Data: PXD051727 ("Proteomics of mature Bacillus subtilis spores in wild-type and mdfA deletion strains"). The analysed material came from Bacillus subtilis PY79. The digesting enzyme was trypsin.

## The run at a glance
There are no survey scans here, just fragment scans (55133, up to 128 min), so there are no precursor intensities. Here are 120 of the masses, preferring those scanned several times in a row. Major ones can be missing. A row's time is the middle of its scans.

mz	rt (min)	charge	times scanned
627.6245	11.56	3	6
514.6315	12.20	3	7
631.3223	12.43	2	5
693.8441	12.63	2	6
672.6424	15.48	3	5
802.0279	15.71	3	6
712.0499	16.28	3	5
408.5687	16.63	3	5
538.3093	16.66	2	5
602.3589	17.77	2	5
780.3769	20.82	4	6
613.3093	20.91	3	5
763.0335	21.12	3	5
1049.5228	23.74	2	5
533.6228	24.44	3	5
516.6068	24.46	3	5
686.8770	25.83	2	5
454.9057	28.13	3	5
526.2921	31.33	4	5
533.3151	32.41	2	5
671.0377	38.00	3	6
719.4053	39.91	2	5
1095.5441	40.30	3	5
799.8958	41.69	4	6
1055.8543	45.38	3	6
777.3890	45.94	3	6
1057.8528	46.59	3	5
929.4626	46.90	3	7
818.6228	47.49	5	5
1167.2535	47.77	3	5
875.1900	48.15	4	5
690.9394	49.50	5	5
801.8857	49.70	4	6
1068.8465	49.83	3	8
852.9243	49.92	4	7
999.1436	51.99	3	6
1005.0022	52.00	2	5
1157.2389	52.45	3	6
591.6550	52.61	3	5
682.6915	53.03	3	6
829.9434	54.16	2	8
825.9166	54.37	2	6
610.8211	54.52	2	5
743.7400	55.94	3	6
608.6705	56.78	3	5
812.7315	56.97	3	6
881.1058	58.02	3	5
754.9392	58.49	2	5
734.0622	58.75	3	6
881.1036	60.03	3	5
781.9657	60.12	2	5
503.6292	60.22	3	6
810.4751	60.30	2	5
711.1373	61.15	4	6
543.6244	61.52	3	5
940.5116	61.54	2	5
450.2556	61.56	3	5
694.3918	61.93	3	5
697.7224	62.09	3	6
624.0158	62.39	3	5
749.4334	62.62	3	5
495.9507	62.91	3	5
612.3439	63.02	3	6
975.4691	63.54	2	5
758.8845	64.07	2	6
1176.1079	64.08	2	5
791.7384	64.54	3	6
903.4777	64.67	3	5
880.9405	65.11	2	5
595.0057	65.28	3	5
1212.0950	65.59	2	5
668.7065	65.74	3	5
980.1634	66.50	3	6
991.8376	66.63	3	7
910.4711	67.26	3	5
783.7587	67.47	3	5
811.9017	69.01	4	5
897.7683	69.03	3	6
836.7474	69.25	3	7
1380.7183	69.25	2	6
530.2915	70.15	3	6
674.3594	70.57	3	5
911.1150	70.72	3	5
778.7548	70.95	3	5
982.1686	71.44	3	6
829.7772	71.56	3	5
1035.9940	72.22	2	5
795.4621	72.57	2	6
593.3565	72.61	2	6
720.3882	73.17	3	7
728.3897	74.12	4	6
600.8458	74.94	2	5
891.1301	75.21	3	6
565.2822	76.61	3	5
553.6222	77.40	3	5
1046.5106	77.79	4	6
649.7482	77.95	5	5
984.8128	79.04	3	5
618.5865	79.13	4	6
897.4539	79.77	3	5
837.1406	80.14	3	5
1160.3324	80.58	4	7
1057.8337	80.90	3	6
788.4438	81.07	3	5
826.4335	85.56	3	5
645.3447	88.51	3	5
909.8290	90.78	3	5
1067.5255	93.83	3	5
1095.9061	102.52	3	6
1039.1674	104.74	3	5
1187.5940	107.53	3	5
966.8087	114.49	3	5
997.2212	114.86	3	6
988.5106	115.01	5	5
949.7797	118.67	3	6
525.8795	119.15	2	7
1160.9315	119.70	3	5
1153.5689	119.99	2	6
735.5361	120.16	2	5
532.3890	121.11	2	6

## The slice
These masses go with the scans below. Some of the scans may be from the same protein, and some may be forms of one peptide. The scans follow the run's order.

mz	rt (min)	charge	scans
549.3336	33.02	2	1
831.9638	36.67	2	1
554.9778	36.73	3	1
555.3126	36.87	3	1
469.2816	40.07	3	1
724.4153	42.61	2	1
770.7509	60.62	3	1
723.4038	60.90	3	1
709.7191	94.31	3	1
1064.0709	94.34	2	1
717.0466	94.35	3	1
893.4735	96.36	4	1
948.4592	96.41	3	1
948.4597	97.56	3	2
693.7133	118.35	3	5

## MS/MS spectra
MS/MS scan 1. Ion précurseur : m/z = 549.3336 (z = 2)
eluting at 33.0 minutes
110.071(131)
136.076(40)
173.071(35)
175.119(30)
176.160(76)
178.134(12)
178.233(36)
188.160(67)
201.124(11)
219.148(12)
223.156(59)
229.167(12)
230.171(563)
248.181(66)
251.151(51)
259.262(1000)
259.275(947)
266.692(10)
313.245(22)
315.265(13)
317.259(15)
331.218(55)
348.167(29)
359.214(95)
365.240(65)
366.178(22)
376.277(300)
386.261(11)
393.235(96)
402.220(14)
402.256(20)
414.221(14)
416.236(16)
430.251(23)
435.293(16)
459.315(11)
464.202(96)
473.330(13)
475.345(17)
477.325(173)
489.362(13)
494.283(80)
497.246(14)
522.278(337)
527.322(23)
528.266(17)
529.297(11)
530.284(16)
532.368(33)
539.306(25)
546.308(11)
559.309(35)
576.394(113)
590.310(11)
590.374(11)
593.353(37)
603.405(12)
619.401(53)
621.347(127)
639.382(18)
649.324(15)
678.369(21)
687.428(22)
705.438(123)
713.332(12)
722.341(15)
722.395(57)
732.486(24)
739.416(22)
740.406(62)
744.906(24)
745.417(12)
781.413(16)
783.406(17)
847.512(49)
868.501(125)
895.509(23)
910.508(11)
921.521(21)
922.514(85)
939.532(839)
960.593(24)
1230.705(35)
Top candidate: HLDISGVK[TMT6plex] - 0.90
Fragment assignments: 110.071 [imm H] | 223.156 [a2] | 230.171 [intact tag] | 251.151 [b2] | 348.167 [b3-H2O] | 366.178 [b3] | 376.277 [y1] | 475.345 [y2] | 532.368 [y3] | 619.401 [y4] | 732.486 [y5] | 847.512 [y6] | 960.593 [y7]

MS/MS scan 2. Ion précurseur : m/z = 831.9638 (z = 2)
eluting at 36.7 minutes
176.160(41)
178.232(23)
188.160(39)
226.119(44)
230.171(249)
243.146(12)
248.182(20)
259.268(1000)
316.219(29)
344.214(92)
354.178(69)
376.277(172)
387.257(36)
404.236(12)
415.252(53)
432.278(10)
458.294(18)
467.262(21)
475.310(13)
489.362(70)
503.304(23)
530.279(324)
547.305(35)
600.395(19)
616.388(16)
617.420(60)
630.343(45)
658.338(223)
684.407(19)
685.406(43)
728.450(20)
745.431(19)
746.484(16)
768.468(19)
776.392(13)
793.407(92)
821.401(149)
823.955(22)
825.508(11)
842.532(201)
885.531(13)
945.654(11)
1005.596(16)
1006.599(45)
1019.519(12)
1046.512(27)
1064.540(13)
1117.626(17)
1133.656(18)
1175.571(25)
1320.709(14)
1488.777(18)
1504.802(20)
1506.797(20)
Top candidate: [TMT6plex]-NADQYPQQIK[TMT6plex] - 0.99
Fragment assignments: 226.119 [internal PQ] | 230.171 [intact tag] | 316.219 [a1] | 344.214 [b1] | 354.178 [internal PQQ] | 376.277 [y1] | 387.257 [a2] | 415.252 [b2] | 467.262 [internal PQQI] | 489.362 [y2] | 503.304 [y6 2+] | 530.279 [b3] | 600.395 [y3-NH3] | 617.420 [y3] | 630.343 [a4] | 658.338 [b4] | 728.450 [y4-NH3] | 793.407 [a5] | 821.401 [b5] | 825.508 [y5-NH3] | 842.532 [y5] | 1005.596 [y6] | 1046.512 [b7] | 1133.656 [y7]

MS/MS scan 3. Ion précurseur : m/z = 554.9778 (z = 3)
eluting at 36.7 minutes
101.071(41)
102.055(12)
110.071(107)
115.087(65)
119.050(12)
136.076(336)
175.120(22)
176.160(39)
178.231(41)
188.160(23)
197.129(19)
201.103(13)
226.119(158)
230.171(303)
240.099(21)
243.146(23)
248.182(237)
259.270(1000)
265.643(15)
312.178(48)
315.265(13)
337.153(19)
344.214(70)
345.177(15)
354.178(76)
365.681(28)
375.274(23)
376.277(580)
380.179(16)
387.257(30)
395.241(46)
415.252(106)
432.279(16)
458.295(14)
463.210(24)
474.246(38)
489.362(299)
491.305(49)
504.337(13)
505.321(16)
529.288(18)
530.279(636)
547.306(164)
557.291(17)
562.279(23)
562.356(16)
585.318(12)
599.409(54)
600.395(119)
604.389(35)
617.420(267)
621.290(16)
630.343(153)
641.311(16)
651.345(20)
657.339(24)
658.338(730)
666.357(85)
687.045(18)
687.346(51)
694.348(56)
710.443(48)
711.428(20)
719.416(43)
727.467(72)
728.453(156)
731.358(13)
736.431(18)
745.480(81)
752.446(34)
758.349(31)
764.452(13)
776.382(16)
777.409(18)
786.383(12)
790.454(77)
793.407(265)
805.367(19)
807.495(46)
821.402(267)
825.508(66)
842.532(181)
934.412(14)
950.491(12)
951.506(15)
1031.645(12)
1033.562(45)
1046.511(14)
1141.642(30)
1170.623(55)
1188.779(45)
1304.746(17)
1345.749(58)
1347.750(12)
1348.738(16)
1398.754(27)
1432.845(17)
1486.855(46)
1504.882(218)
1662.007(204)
The same neutral mass as scan 2, in a different charge state and at about the same time. Shared peaks include that scan's b3, b4, b5, b7, y1, y2, y3 and y5.
Top candidate: [TMT6plex]-NADQYPQQIK[TMT6plex] - 0.99
Fragment assignments: 101.071 [imm Q] | 136.076 [imm Y] | 226.119 [internal PQ] | 230.171 [intact tag] | 344.214 [b1] | 354.178 [internal PQQ] | 376.277 [y1] | 387.257 [a2] | 415.252 [b2] | 489.362 [y2] | 530.279 [b3] | 599.409 [y3-H2O] | 600.395 [y3-NH3] | 617.420 [y3] | 630.343 [a4] | 641.311 [b4-NH3] | 658.338 [b4] | 727.467 [y4-H2O] | 728.453 [y4-NH3] | 745.480 [y4] | 793.407 [a5] | 821.402 [b5] | 825.508 [y5-NH3] | 842.532 [y5] | 1046.511 [b7]

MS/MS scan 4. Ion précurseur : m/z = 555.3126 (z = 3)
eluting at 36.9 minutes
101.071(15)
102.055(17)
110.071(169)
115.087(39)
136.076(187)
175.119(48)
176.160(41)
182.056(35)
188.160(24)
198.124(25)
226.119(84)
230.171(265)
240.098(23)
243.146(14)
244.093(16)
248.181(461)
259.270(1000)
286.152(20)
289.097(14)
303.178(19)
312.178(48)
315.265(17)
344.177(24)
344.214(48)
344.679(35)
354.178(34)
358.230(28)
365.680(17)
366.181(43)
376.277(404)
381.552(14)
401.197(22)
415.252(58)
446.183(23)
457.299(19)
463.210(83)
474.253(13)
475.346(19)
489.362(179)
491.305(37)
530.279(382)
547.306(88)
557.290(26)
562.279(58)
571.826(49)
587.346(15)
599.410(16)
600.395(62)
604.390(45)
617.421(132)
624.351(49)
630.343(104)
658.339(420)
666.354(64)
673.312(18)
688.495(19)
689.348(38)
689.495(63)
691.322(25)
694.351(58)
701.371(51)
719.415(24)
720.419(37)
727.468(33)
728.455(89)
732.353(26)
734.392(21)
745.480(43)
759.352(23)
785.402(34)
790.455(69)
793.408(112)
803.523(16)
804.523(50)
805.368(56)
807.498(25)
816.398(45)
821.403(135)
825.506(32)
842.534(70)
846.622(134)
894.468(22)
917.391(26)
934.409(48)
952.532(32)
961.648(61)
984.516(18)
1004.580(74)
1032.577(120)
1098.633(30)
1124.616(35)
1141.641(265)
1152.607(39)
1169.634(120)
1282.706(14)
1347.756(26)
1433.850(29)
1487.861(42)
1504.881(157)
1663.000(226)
Top candidate: [TMT6plex]-NADQYPQQIK[TMT6plex] via the M+1 peak - 0.99
Fragment assignments: 101.071 [imm Q] | 136.076 [imm Y] | 230.171 [intact tag] | 344.214 [b1] | 354.178 [internal PQQ] | 376.277 [y1] | 415.252 [b2] | 489.362 [y2] | 530.279 [b3] | 599.410 [y3-H2O] | 600.395 [y3-NH3] | 617.421 [y3] | 630.343 [a4] | 658.339 [b4] | 727.468 [y4-H2O] | 728.455 [y4-NH3] | 745.480 [y4] | 793.408 [a5] | 821.403 [b5] | 825.506 [y5-NH3] | 842.534 [y5]

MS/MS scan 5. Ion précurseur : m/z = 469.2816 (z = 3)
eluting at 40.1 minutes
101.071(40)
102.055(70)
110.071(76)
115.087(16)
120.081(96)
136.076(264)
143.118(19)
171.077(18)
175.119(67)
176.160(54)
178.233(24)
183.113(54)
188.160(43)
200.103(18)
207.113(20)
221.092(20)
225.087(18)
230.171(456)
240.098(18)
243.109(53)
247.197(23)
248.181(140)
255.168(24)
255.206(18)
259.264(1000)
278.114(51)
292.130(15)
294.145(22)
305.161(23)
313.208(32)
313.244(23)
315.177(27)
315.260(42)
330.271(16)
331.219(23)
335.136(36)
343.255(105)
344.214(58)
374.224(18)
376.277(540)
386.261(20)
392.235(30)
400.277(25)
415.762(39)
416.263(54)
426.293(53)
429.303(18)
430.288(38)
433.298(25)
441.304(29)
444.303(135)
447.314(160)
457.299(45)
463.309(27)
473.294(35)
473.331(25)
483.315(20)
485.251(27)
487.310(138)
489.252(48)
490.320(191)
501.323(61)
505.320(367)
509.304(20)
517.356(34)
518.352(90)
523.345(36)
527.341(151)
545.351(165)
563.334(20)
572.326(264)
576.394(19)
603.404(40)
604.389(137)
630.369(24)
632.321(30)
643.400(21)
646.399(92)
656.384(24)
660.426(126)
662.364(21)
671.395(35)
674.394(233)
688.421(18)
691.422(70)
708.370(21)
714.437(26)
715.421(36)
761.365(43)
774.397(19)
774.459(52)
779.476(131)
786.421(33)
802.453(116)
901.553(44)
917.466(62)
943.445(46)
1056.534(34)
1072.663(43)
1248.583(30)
Top candidate: [TMT6plex]-LTTEQVEK[TMT6plex] - 0.99
Fragment assignments: 101.071 [imm Q] | 102.055 [imm E] | 230.171 [intact tag] | 315.260 [a1] | 343.255 [b1] | 376.277 [y1] | 426.293 [b2-H2O] | 444.303 [b2] | 487.310 [y2-H2O] | 505.320 [y2] | 517.356 [a3] | 527.341 [b3-H2O] | 545.351 [b3] | 604.389 [y3] | 646.399 [a4] | 656.384 [b4-H2O] | 674.394 [b4] | 714.437 [y4-H2O] | 715.421 [y4-NH3] | 774.459 [a5] | 802.453 [b5]

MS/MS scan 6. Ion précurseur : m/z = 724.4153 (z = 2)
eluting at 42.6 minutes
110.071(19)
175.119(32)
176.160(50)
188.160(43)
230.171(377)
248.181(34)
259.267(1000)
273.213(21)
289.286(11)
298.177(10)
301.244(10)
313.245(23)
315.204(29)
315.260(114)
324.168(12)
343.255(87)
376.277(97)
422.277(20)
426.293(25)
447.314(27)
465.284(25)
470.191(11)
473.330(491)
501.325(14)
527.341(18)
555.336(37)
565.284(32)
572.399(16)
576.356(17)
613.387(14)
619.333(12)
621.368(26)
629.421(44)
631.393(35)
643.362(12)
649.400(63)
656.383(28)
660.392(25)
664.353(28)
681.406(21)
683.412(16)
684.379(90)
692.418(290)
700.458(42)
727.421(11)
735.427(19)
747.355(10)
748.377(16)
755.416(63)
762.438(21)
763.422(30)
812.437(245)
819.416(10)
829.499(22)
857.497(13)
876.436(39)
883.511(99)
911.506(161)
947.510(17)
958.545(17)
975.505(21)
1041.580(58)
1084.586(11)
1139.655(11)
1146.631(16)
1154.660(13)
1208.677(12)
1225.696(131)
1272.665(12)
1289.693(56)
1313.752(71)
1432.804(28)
Top candidate: [TMT6plex]-LM[Oxidation]EEAGVPK[TMT6plex] - 0.99
Fragment assignments: 230.171 [intact tag] | 315.260 [a1] | 343.255 [b1] | 376.277 [y1] | 426.293 [b2-CH4SO] | 473.330 [y2] | 555.336 [b3-CH4SO] | 572.399 [y3] | 619.333 [b3] | 629.421 [y4] | 684.379 [b4-CH4SO] | 692.418 [parent-CH4SO 2+] | 700.458 [y5] | 748.377 [b4] | 755.416 [b5-CH4SO] | 812.437 [b6-CH4SO] | 819.416 [b5] | 829.499 [y6] | 876.436 [b6] | 911.506 [b7-CH4SO] | 947.510 [a7] | 958.545 [y7] | 975.505 [b7] | 1041.580 [y8-CH4SO]

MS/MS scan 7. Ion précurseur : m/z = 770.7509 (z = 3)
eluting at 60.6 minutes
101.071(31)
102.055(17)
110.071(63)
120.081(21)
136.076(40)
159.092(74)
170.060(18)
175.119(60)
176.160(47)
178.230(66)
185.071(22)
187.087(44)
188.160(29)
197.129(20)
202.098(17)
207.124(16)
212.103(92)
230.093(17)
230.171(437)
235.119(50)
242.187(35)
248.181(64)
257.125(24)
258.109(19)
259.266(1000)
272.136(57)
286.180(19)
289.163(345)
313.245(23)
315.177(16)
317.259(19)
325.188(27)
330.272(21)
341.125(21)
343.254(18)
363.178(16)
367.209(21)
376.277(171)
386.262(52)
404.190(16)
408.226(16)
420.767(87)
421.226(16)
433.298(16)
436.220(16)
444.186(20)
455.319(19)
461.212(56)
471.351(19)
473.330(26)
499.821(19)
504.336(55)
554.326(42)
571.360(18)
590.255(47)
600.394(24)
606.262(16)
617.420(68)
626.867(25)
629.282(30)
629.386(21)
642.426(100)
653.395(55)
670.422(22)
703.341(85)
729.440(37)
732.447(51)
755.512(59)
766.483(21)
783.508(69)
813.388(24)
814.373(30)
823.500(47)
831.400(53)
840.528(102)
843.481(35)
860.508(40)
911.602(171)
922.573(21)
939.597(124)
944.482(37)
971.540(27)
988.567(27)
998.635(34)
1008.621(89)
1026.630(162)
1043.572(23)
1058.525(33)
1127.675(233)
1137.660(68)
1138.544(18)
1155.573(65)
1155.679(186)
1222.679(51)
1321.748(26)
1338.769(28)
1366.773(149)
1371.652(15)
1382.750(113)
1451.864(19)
Top candidate: [TMT6plex]-RANVLGVSEPNIQIEGN[Deamidated]NR - 0.99
Fragment assignments: 101.071 [imm Q] | 102.055 [imm E] | 175.119 [y1] | 230.171 [intact tag] | 272.136 [y2-NH3] | 286.180 [b3 2+] | 289.163 [y2] | 325.188 [internal PNI] | 404.190 [y3] | 420.767 [b6 2+] | 444.186 [y4-NH3] | 461.212 [y4] | 554.326 [b3-NH3] | 590.255 [y5] | 626.867 [b10 2+] | 642.426 [a4] | 653.395 [b4-NH3] | 670.422 [b4] | 703.341 [y6] | 755.512 [a5] | 766.483 [b5-NH3] | 783.508 [b5] | 813.388 [y7-H2O] | 814.373 [y7-NH3] | 823.500 [b6-NH3] | 831.400 [y7] | 840.528 [b6] | 911.602 [a7] | 922.573 [b7-NH3] | 939.597 [b7] | 944.482 [y8] | 998.635 [a8] | 1008.621 [b8-H2O] | 1026.630 [b8] | 1058.525 [y9] | 1127.675 [a9] | 1137.660 [b9-H2O] | 1138.544 [y10-NH3] | 1155.573 [y10] | 1155.679 [b9] | 1338.769 [a11] | 1366.773 [b11] | 1371.652 [y12]

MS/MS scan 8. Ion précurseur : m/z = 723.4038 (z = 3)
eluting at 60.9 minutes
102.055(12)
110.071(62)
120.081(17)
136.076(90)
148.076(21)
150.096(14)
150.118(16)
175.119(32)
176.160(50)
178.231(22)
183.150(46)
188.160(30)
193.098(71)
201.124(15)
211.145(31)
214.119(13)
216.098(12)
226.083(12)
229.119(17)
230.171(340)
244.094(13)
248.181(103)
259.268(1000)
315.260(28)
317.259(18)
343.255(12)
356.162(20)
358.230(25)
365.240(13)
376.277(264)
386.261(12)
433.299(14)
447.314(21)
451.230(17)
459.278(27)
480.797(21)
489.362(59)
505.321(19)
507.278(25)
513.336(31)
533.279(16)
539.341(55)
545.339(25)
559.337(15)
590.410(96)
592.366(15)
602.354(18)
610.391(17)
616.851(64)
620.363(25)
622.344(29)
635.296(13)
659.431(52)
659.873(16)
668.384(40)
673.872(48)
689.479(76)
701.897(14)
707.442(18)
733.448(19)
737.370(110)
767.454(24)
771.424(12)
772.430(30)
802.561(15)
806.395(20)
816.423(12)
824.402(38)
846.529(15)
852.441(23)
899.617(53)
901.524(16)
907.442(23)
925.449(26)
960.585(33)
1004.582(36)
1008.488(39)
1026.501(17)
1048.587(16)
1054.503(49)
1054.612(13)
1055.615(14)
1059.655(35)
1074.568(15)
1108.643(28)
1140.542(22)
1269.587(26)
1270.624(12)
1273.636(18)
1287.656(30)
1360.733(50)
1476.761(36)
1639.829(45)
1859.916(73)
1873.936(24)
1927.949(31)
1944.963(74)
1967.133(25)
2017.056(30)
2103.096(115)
Top candidate: [TMT6plex]-QTYDSTTNEPIVTIK[TMT6plex] - 0.90
Fragment assignments: 102.055 [imm E] | 136.076 [imm Y] | 230.171 [intact tag] | 358.230 [b1] | 376.277 [y1] | 459.278 [b2] | 489.362 [y2] | 590.410 [y3] | 622.344 [b3] | 689.479 [y4] | 737.370 [b4] | 802.561 [y5] | 806.395 [b5-H2O] | 824.402 [b5] | 899.617 [y6] | 907.442 [b6-H2O] | 925.449 [b6] | 1008.488 [b7-H2O] | 1026.501 [b7] | 1140.542 [b8] | 1269.587 [b9]

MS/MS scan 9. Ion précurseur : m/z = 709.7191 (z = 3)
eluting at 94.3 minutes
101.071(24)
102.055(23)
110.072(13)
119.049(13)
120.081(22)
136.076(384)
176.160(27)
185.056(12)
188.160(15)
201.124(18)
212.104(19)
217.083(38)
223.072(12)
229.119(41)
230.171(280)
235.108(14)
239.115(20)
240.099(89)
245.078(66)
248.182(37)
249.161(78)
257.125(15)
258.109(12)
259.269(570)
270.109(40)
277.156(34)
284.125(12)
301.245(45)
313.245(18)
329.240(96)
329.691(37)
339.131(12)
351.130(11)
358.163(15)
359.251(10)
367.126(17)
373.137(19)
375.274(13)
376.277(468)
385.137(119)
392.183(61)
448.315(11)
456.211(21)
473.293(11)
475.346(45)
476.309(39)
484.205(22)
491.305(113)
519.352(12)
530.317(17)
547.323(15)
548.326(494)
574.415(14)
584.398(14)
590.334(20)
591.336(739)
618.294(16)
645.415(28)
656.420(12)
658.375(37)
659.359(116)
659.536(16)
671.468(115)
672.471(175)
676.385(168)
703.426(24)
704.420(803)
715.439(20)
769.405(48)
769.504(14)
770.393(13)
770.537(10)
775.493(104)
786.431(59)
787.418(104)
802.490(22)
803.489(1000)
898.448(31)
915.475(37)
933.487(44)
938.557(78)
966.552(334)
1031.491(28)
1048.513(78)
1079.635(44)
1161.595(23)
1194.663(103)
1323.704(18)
Top candidate: [TMT6plex]-VFDLVYLDEQQGDK[TMT6plex] - 0.99
Fragment assignments: 101.071 [imm Q] | 102.055 [imm E] | 120.081 [imm F] | 136.076 [imm Y] | 201.124 [internal DL-CO] | 217.083 [internal DE-CO] | 229.119 [internal DL] | 230.171 [intact tag] | 240.099 [internal EQ-H2O] | 245.078 [internal DE] | 249.161 [internal YL-CO] | 257.125 [internal QQ] | 258.109 [internal EQ] | 277.156 [internal YL] | 301.245 [a1] | 329.240 [b1] | 329.691 [y4-H2O 2+] | 358.163 [internal LDE] | 359.251 [y1-NH3] | 373.137 [internal DEQ] | 376.277 [y1] | 392.183 [internal YLD] | 448.315 [a2] | 473.293 [y2-H2O] | 476.309 [b2] | 491.305 [y2] | 530.317 [y3-H2O] | 548.326 [y3] | 591.336 [b3] | 658.375 [y4-H2O] | 659.359 [y4-NH3] | 676.385 [y4] | 704.420 [b4] | 775.493 [a5] | 786.431 [y5-H2O] | 787.418 [y5-NH3] | 803.489 [b5] | 915.475 [y6-H2O] | 933.487 [y6] | 938.557 [a6] | 966.552 [b6] | 1031.491 [y7-NH3] | 1048.513 [y7] | 1079.635 [b7] | 1161.595 [y8] | 1194.663 [b8] | 1323.704 [b9]

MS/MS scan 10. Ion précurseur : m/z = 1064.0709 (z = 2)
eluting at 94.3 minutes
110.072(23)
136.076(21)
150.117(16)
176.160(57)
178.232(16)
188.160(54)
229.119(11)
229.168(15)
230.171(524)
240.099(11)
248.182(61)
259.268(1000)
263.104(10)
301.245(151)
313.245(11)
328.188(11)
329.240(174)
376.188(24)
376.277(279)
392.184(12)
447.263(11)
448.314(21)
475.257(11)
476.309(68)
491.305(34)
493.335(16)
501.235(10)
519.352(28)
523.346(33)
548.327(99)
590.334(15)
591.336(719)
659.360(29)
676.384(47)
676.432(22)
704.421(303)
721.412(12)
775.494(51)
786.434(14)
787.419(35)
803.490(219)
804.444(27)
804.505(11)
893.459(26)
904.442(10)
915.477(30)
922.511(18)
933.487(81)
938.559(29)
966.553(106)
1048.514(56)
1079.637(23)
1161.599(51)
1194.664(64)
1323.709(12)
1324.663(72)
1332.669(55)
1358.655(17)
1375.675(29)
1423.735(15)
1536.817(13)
The same neutral mass as scan 9, in a different charge state and at about the same time. Recurring here: that scan's b9, y1, y2, y3, y4, y6, y7 and y8.
Top candidate: [TMT6plex]-VFDLVYLDEQQGDK[TMT6plex] - 0.99
Fragment assignments: 136.076 [imm Y] | 229.119 [internal DL] | 230.171 [intact tag] | 263.104 [internal FD] | 301.245 [a1] | 328.188 [internal DLV] | 329.240 [b1] | 376.188 [internal FDL] | 376.277 [y1] | 392.184 [internal YLD] | 448.314 [a2] | 475.257 [internal FDLV] | 476.309 [b2] | 491.305 [y2] | 548.327 [y3] | 591.336 [b3] | 659.360 [y4-NH3] | 676.384 [y4] | 704.421 [b4] | 775.494 [a5] | 786.434 [y5-H2O] | 787.419 [y5-NH3] | 803.490 [b5] | 804.444 [y5] | 915.477 [y6-H2O] | 933.487 [y6] | 938.559 [a6] | 966.553 [b6] | 1048.514 [y7] | 1079.637 [b7] | 1161.599 [y8] | 1194.664 [b8] | 1323.709 [b9] | 1324.663 [y9] | 1423.735 [y10] | 1536.817 [y11]

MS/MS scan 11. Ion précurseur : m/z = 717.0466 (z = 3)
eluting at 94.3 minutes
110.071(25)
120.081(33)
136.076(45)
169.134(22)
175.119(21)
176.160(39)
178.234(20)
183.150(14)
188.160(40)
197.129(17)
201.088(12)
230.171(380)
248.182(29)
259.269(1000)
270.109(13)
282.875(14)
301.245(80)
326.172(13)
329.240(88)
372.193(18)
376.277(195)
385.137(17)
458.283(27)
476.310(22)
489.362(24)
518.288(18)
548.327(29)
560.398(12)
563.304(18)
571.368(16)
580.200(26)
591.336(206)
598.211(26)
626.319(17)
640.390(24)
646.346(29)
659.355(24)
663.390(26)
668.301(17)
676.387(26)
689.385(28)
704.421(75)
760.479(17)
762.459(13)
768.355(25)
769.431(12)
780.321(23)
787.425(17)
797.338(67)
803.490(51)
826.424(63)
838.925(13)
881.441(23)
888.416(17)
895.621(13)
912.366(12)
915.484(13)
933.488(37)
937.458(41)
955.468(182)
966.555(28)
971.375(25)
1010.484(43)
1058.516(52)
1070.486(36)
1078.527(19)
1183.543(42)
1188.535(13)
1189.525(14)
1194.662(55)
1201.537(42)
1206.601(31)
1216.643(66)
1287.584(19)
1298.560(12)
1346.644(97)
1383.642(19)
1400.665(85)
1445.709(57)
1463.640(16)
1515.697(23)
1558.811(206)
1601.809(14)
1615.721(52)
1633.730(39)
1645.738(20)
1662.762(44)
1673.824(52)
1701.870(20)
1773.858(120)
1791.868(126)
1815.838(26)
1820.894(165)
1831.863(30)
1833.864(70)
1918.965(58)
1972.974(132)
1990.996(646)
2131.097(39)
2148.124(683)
Relative to scan 9, the neutral mass is about 21.98 Da heavier. The peaks in common include that scan's b3, b4, b5, b6, b8, y1, y3 and y4. Moved by the same mass: scan 9's y6 to 955.468.
Top candidate: [TMT6plex]-VFDLVYLDEQQGDK[TMT6plex] with a sodium ion in place of a proton (+21.982 Da) (unlocalised) - 0.90
Fragment assignments: 120.081 [imm F] | 136.076 [imm Y] | 230.171 [intact tag] | 301.245 [a1] | 329.240 [b1] | 376.277 [y1] | 476.310 [b2] | 548.327 [y3] | 591.336 [b3] | 659.355 [y4-NH3] | 676.387 [y4] | 704.421 [b4] | 787.425 [y5-NH3] | 803.490 [b5] | 937.458 [y6-H2O] | 955.468 [y6] | 966.555 [b6] | 1194.662 [b8] | 1346.644 [y9] | 1445.709 [y10] | 1558.811 [y11] | 1601.809 [b11] | 1673.824 [y12] | 1773.858 [b13] | 1820.894 [y13]

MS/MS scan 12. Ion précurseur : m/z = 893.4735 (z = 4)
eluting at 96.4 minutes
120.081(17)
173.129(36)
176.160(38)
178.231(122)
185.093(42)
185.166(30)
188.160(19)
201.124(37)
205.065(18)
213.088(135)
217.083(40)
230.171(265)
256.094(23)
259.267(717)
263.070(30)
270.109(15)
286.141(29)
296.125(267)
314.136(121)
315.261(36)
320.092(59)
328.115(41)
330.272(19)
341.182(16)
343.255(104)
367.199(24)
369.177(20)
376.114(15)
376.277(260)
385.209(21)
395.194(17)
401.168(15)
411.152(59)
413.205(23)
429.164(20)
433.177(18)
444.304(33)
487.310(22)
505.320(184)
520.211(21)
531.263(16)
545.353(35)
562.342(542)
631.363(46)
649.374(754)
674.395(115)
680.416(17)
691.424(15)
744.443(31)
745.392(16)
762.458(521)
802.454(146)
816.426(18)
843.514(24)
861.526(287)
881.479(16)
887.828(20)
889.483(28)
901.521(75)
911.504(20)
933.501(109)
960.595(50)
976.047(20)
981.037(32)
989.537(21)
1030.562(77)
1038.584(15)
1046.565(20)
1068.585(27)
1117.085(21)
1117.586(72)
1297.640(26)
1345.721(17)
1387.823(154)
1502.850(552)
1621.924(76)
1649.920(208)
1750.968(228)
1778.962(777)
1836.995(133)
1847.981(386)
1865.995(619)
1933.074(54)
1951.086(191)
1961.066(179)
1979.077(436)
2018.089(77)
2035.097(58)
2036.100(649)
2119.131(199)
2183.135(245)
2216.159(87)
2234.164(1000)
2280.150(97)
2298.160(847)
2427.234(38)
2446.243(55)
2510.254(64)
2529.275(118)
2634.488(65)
Against scan 5, the neutral mass is about 2165.04 Da heavier. Shared peaks include scan 5's b1, b2, b3, b4, b5, y1 and y2.
Top candidate: [TMT6plex]-LTTEQVEK[TMT6plex]DFESLGM[Oxidation]DPDTVVLSGEK[TMT6plex] - 0.99
Fragment assignments: 120.081 [imm F] | 173.129 [internal SL-CO] | 185.093 [internal DP-CO] | 201.124 [internal SL] | 205.065 [internal GM[Oxidation]] | 213.088 [internal DP] | 217.083 [internal ES] | 230.171 [intact tag] | 263.070 [internal M[Oxidation]D] | 296.125 [internal PDT-H2O] | 314.136 [internal PDT] | 315.261 [a1] | 320.092 [internal GM[Oxidation]D] | 328.115 [internal DPD] | 343.255 [b1] | 376.277 [y1] | 413.205 [internal PDTV] | 429.164 [internal DPDT] | 433.177 [internal LGM[Oxidation]D] | 444.304 [b2] | 487.310 [y2-H2O] | 505.320 [y2] | 545.353 [b3] | 562.342 [y3] | 631.363 [y4-H2O] | 649.374 [y4] | 674.395 [b4] | 744.443 [y5-H2O] | 762.458 [y5] | 802.454 [b5] | 843.514 [y6-H2O] | 861.526 [y6] | 881.479 [b11-NH3 2+] | 901.521 [b6] | 933.501 [b12 2+] | 960.595 [y7] | 981.037 [b13-H2O 2+] | 1030.562 [b7] | 1297.640 [b19-NH3 2+] | 1387.823 [b8] | 1502.850 [b9] | 1621.924 [a10] | 1649.920 [b10] | 1750.968 [a11] | 1778.962 [b11] | 1847.981 [b12-H2O] | 1865.995 [b12] | 1951.086 [a13] | 1961.066 [b13-H2O] | 1979.077 [b13] | 2018.089 [b14-H2O] | 2036.100 [b14] | 2119.131 [b15-CH4SO] | 2183.135 [b15] | 2234.164 [b16-CH4SO] | 2280.150 [b16-H2O] | 2298.160 [b16] | 2446.243 [b18-CH4SO] | 2510.254 [b18]

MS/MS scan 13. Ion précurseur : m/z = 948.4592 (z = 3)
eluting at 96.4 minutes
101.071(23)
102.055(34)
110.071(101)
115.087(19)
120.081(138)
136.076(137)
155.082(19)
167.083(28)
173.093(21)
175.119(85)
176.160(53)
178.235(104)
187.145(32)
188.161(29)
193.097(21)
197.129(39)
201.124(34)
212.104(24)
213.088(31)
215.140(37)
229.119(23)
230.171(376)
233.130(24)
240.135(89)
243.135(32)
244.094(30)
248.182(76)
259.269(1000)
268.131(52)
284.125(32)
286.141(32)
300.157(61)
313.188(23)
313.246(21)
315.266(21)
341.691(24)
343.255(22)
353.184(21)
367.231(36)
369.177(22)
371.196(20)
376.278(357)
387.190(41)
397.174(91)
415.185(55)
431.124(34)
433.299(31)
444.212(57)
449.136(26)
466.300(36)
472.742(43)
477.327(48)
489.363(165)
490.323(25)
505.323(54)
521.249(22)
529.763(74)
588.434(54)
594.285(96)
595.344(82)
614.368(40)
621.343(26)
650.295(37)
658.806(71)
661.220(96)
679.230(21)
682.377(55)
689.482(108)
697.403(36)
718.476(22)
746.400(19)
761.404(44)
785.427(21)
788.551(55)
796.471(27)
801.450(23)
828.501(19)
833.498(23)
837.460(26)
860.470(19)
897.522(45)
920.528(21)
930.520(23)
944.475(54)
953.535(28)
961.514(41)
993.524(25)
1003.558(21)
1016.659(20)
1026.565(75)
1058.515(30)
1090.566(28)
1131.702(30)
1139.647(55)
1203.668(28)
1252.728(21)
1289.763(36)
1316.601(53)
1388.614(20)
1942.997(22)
Top candidate: [TMT6plex]-HVESFDNEEFLLETVM[Oxidation]GM[Oxidation]LSVR - 0.90
Fragment assignments: 102.055 [imm E] | 110.071 [imm H] | 120.081 [imm F] | 175.119 [y1] | 230.171 [intact tag] | 341.691 [b4 2+] | 367.231 [b1] | 466.300 [b2] | 472.742 [b6 2+] | 521.249 [b7-NH3 2+] | 529.763 [b7 2+] | 594.285 [b8 2+] | 595.344 [b3] | 614.368 [y6-CH4SO] | 621.343 [y5] | 650.295 [b9-NH3 2+] | 658.806 [b9 2+] | 682.377 [b4] | 761.404 [y7-CH4SO] | 860.470 [y8-CH4SO] | 944.475 [b6] | 961.514 [y9-CH4SO] | 1058.515 [b7] | 1090.566 [y10-CH4SO] | 1316.601 [b9]

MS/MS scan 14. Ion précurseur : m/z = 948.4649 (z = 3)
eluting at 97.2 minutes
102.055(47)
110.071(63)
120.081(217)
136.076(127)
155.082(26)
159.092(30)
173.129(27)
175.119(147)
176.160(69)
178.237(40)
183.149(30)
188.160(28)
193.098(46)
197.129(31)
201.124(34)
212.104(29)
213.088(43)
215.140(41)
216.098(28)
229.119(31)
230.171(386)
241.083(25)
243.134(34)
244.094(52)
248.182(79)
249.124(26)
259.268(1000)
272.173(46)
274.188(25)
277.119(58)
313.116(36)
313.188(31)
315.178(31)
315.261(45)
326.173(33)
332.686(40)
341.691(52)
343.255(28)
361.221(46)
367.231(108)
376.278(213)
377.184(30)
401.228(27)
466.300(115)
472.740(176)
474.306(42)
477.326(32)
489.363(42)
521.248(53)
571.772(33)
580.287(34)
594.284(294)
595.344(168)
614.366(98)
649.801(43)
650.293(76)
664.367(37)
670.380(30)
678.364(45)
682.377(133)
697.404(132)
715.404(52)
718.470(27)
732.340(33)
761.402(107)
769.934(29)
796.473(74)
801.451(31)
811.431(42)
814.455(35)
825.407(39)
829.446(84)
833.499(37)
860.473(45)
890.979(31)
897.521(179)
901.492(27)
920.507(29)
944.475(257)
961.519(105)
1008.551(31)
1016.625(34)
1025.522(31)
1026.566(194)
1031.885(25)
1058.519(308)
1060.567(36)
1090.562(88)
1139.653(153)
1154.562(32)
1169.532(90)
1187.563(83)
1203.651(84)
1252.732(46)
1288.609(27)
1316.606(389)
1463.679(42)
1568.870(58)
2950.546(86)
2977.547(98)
Same precursor as scan 13. Recurring here: scan 13's b4, b4 2+, b6, b6 2+, b7, b8 2+, b9 and y1.
Top candidate: [TMT6plex]-HVESFDNEEFLLETVM[Oxidation]GM[Oxidation]LSVR - 0.99
Fragment assignments: 102.055 [imm E] | 110.071 [imm H] | 120.081 [imm F] | 175.119 [y1] | 230.171 [intact tag] | 274.188 [y2] | 332.686 [b4-H2O 2+] | 341.691 [b4 2+] | 361.221 [y3] | 367.231 [b1] | 466.300 [b2] | 472.740 [b6 2+] | 474.306 [y4] | 521.248 [b7-NH3 2+] | 594.284 [b8 2+] | 595.344 [b3] | 614.366 [y6-CH4SO] | 649.801 [b9-H2O 2+] | 650.293 [b9-NH3 2+] | 664.367 [b4-H2O] | 678.364 [y6] | 682.377 [b4] | 732.340 [b10 2+] | 761.402 [y7-CH4SO] | 801.451 [a5] | 811.431 [b5-H2O] | 825.407 [y7] | 829.446 [b5] | 860.473 [y8-CH4SO] | 944.475 [b6] | 961.519 [y9-CH4SO] | 1025.522 [y9] | 1058.519 [b7] | 1090.562 [y10-CH4SO] | 1154.562 [y10] | 1187.563 [b8] | 1203.651 [y11-CH4SO] | 1288.609 [a9] | 1316.606 [b9] | 1463.679 [b10]

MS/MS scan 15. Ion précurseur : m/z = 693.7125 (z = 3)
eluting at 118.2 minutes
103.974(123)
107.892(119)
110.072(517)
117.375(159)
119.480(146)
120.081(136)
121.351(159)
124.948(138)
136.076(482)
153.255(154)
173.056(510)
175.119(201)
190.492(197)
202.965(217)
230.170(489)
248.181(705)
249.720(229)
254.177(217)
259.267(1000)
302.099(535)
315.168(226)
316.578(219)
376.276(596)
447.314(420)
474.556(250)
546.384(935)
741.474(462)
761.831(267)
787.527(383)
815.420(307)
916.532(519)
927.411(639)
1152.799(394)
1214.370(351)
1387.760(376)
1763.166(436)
Top candidate: unidentified

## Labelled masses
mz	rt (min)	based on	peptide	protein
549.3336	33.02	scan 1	HLDISGVK[TMT6plex]	yabP
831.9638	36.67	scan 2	[TMT6plex]-NADQYPQQIK[TMT6plex]	ywcH
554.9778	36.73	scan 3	[TMT6plex]-NADQYPQQIK[TMT6plex]	ywcH
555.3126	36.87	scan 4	[TMT6plex]-NADQYPQQIK[TMT6plex] via the M+1 peak	ywcH
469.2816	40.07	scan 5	[TMT6plex]-LTTEQVEK[TMT6plex]	secDF
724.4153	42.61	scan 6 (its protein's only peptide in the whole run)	[TMT6plex]-LM[Oxidation]EEAGVPK[TMT6plex]	gbsA (rests on one peptide)
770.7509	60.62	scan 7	[TMT6plex]-RANVLGVSEPNIQIEGN[Deamidated]NR	secDF
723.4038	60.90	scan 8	[TMT6plex]-QTYDSTTNEPIVTIK[TMT6plex]	secDF
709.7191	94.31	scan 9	[TMT6plex]-VFDLVYLDEQQGDK[TMT6plex]	yabP
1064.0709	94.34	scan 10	[TMT6plex]-VFDLVYLDEQQGDK[TMT6plex]	yabP
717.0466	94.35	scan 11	[TMT6plex]-VFDLVYLDEQQGDK[TMT6plex] with a sodium ion in place of a proton (+21.982 Da); the site is not settled	yabP
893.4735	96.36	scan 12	[TMT6plex]-LTTEQVEK[TMT6plex]DFESLGM[Oxidation]DPDTVVLSGEK[TMT6plex]	secDF
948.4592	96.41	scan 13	[TMT6plex]-HVESFDNEEFLLETVM[Oxidation]GM[Oxidation]LSVR	yabP
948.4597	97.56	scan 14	[TMT6plex]-HVESFDNEEFLLETVM[Oxidation]GM[Oxidation]LSVR	yabP
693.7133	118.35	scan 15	unlabelled	-

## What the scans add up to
- Scans 1, 9, 10, 11, 13 and 14: 3 peptides of Spore protein YabP (yabP, P37558). These scans cover residues 26-55 and 77-90 of its 100 residues.
- Scans 5, 7, 8 and 12: 4 peptides of Protein translocase subunit SecDF (secDF, O32047). These scans cover residues 71-89, 136-150 and 496-521 of its 737 residues.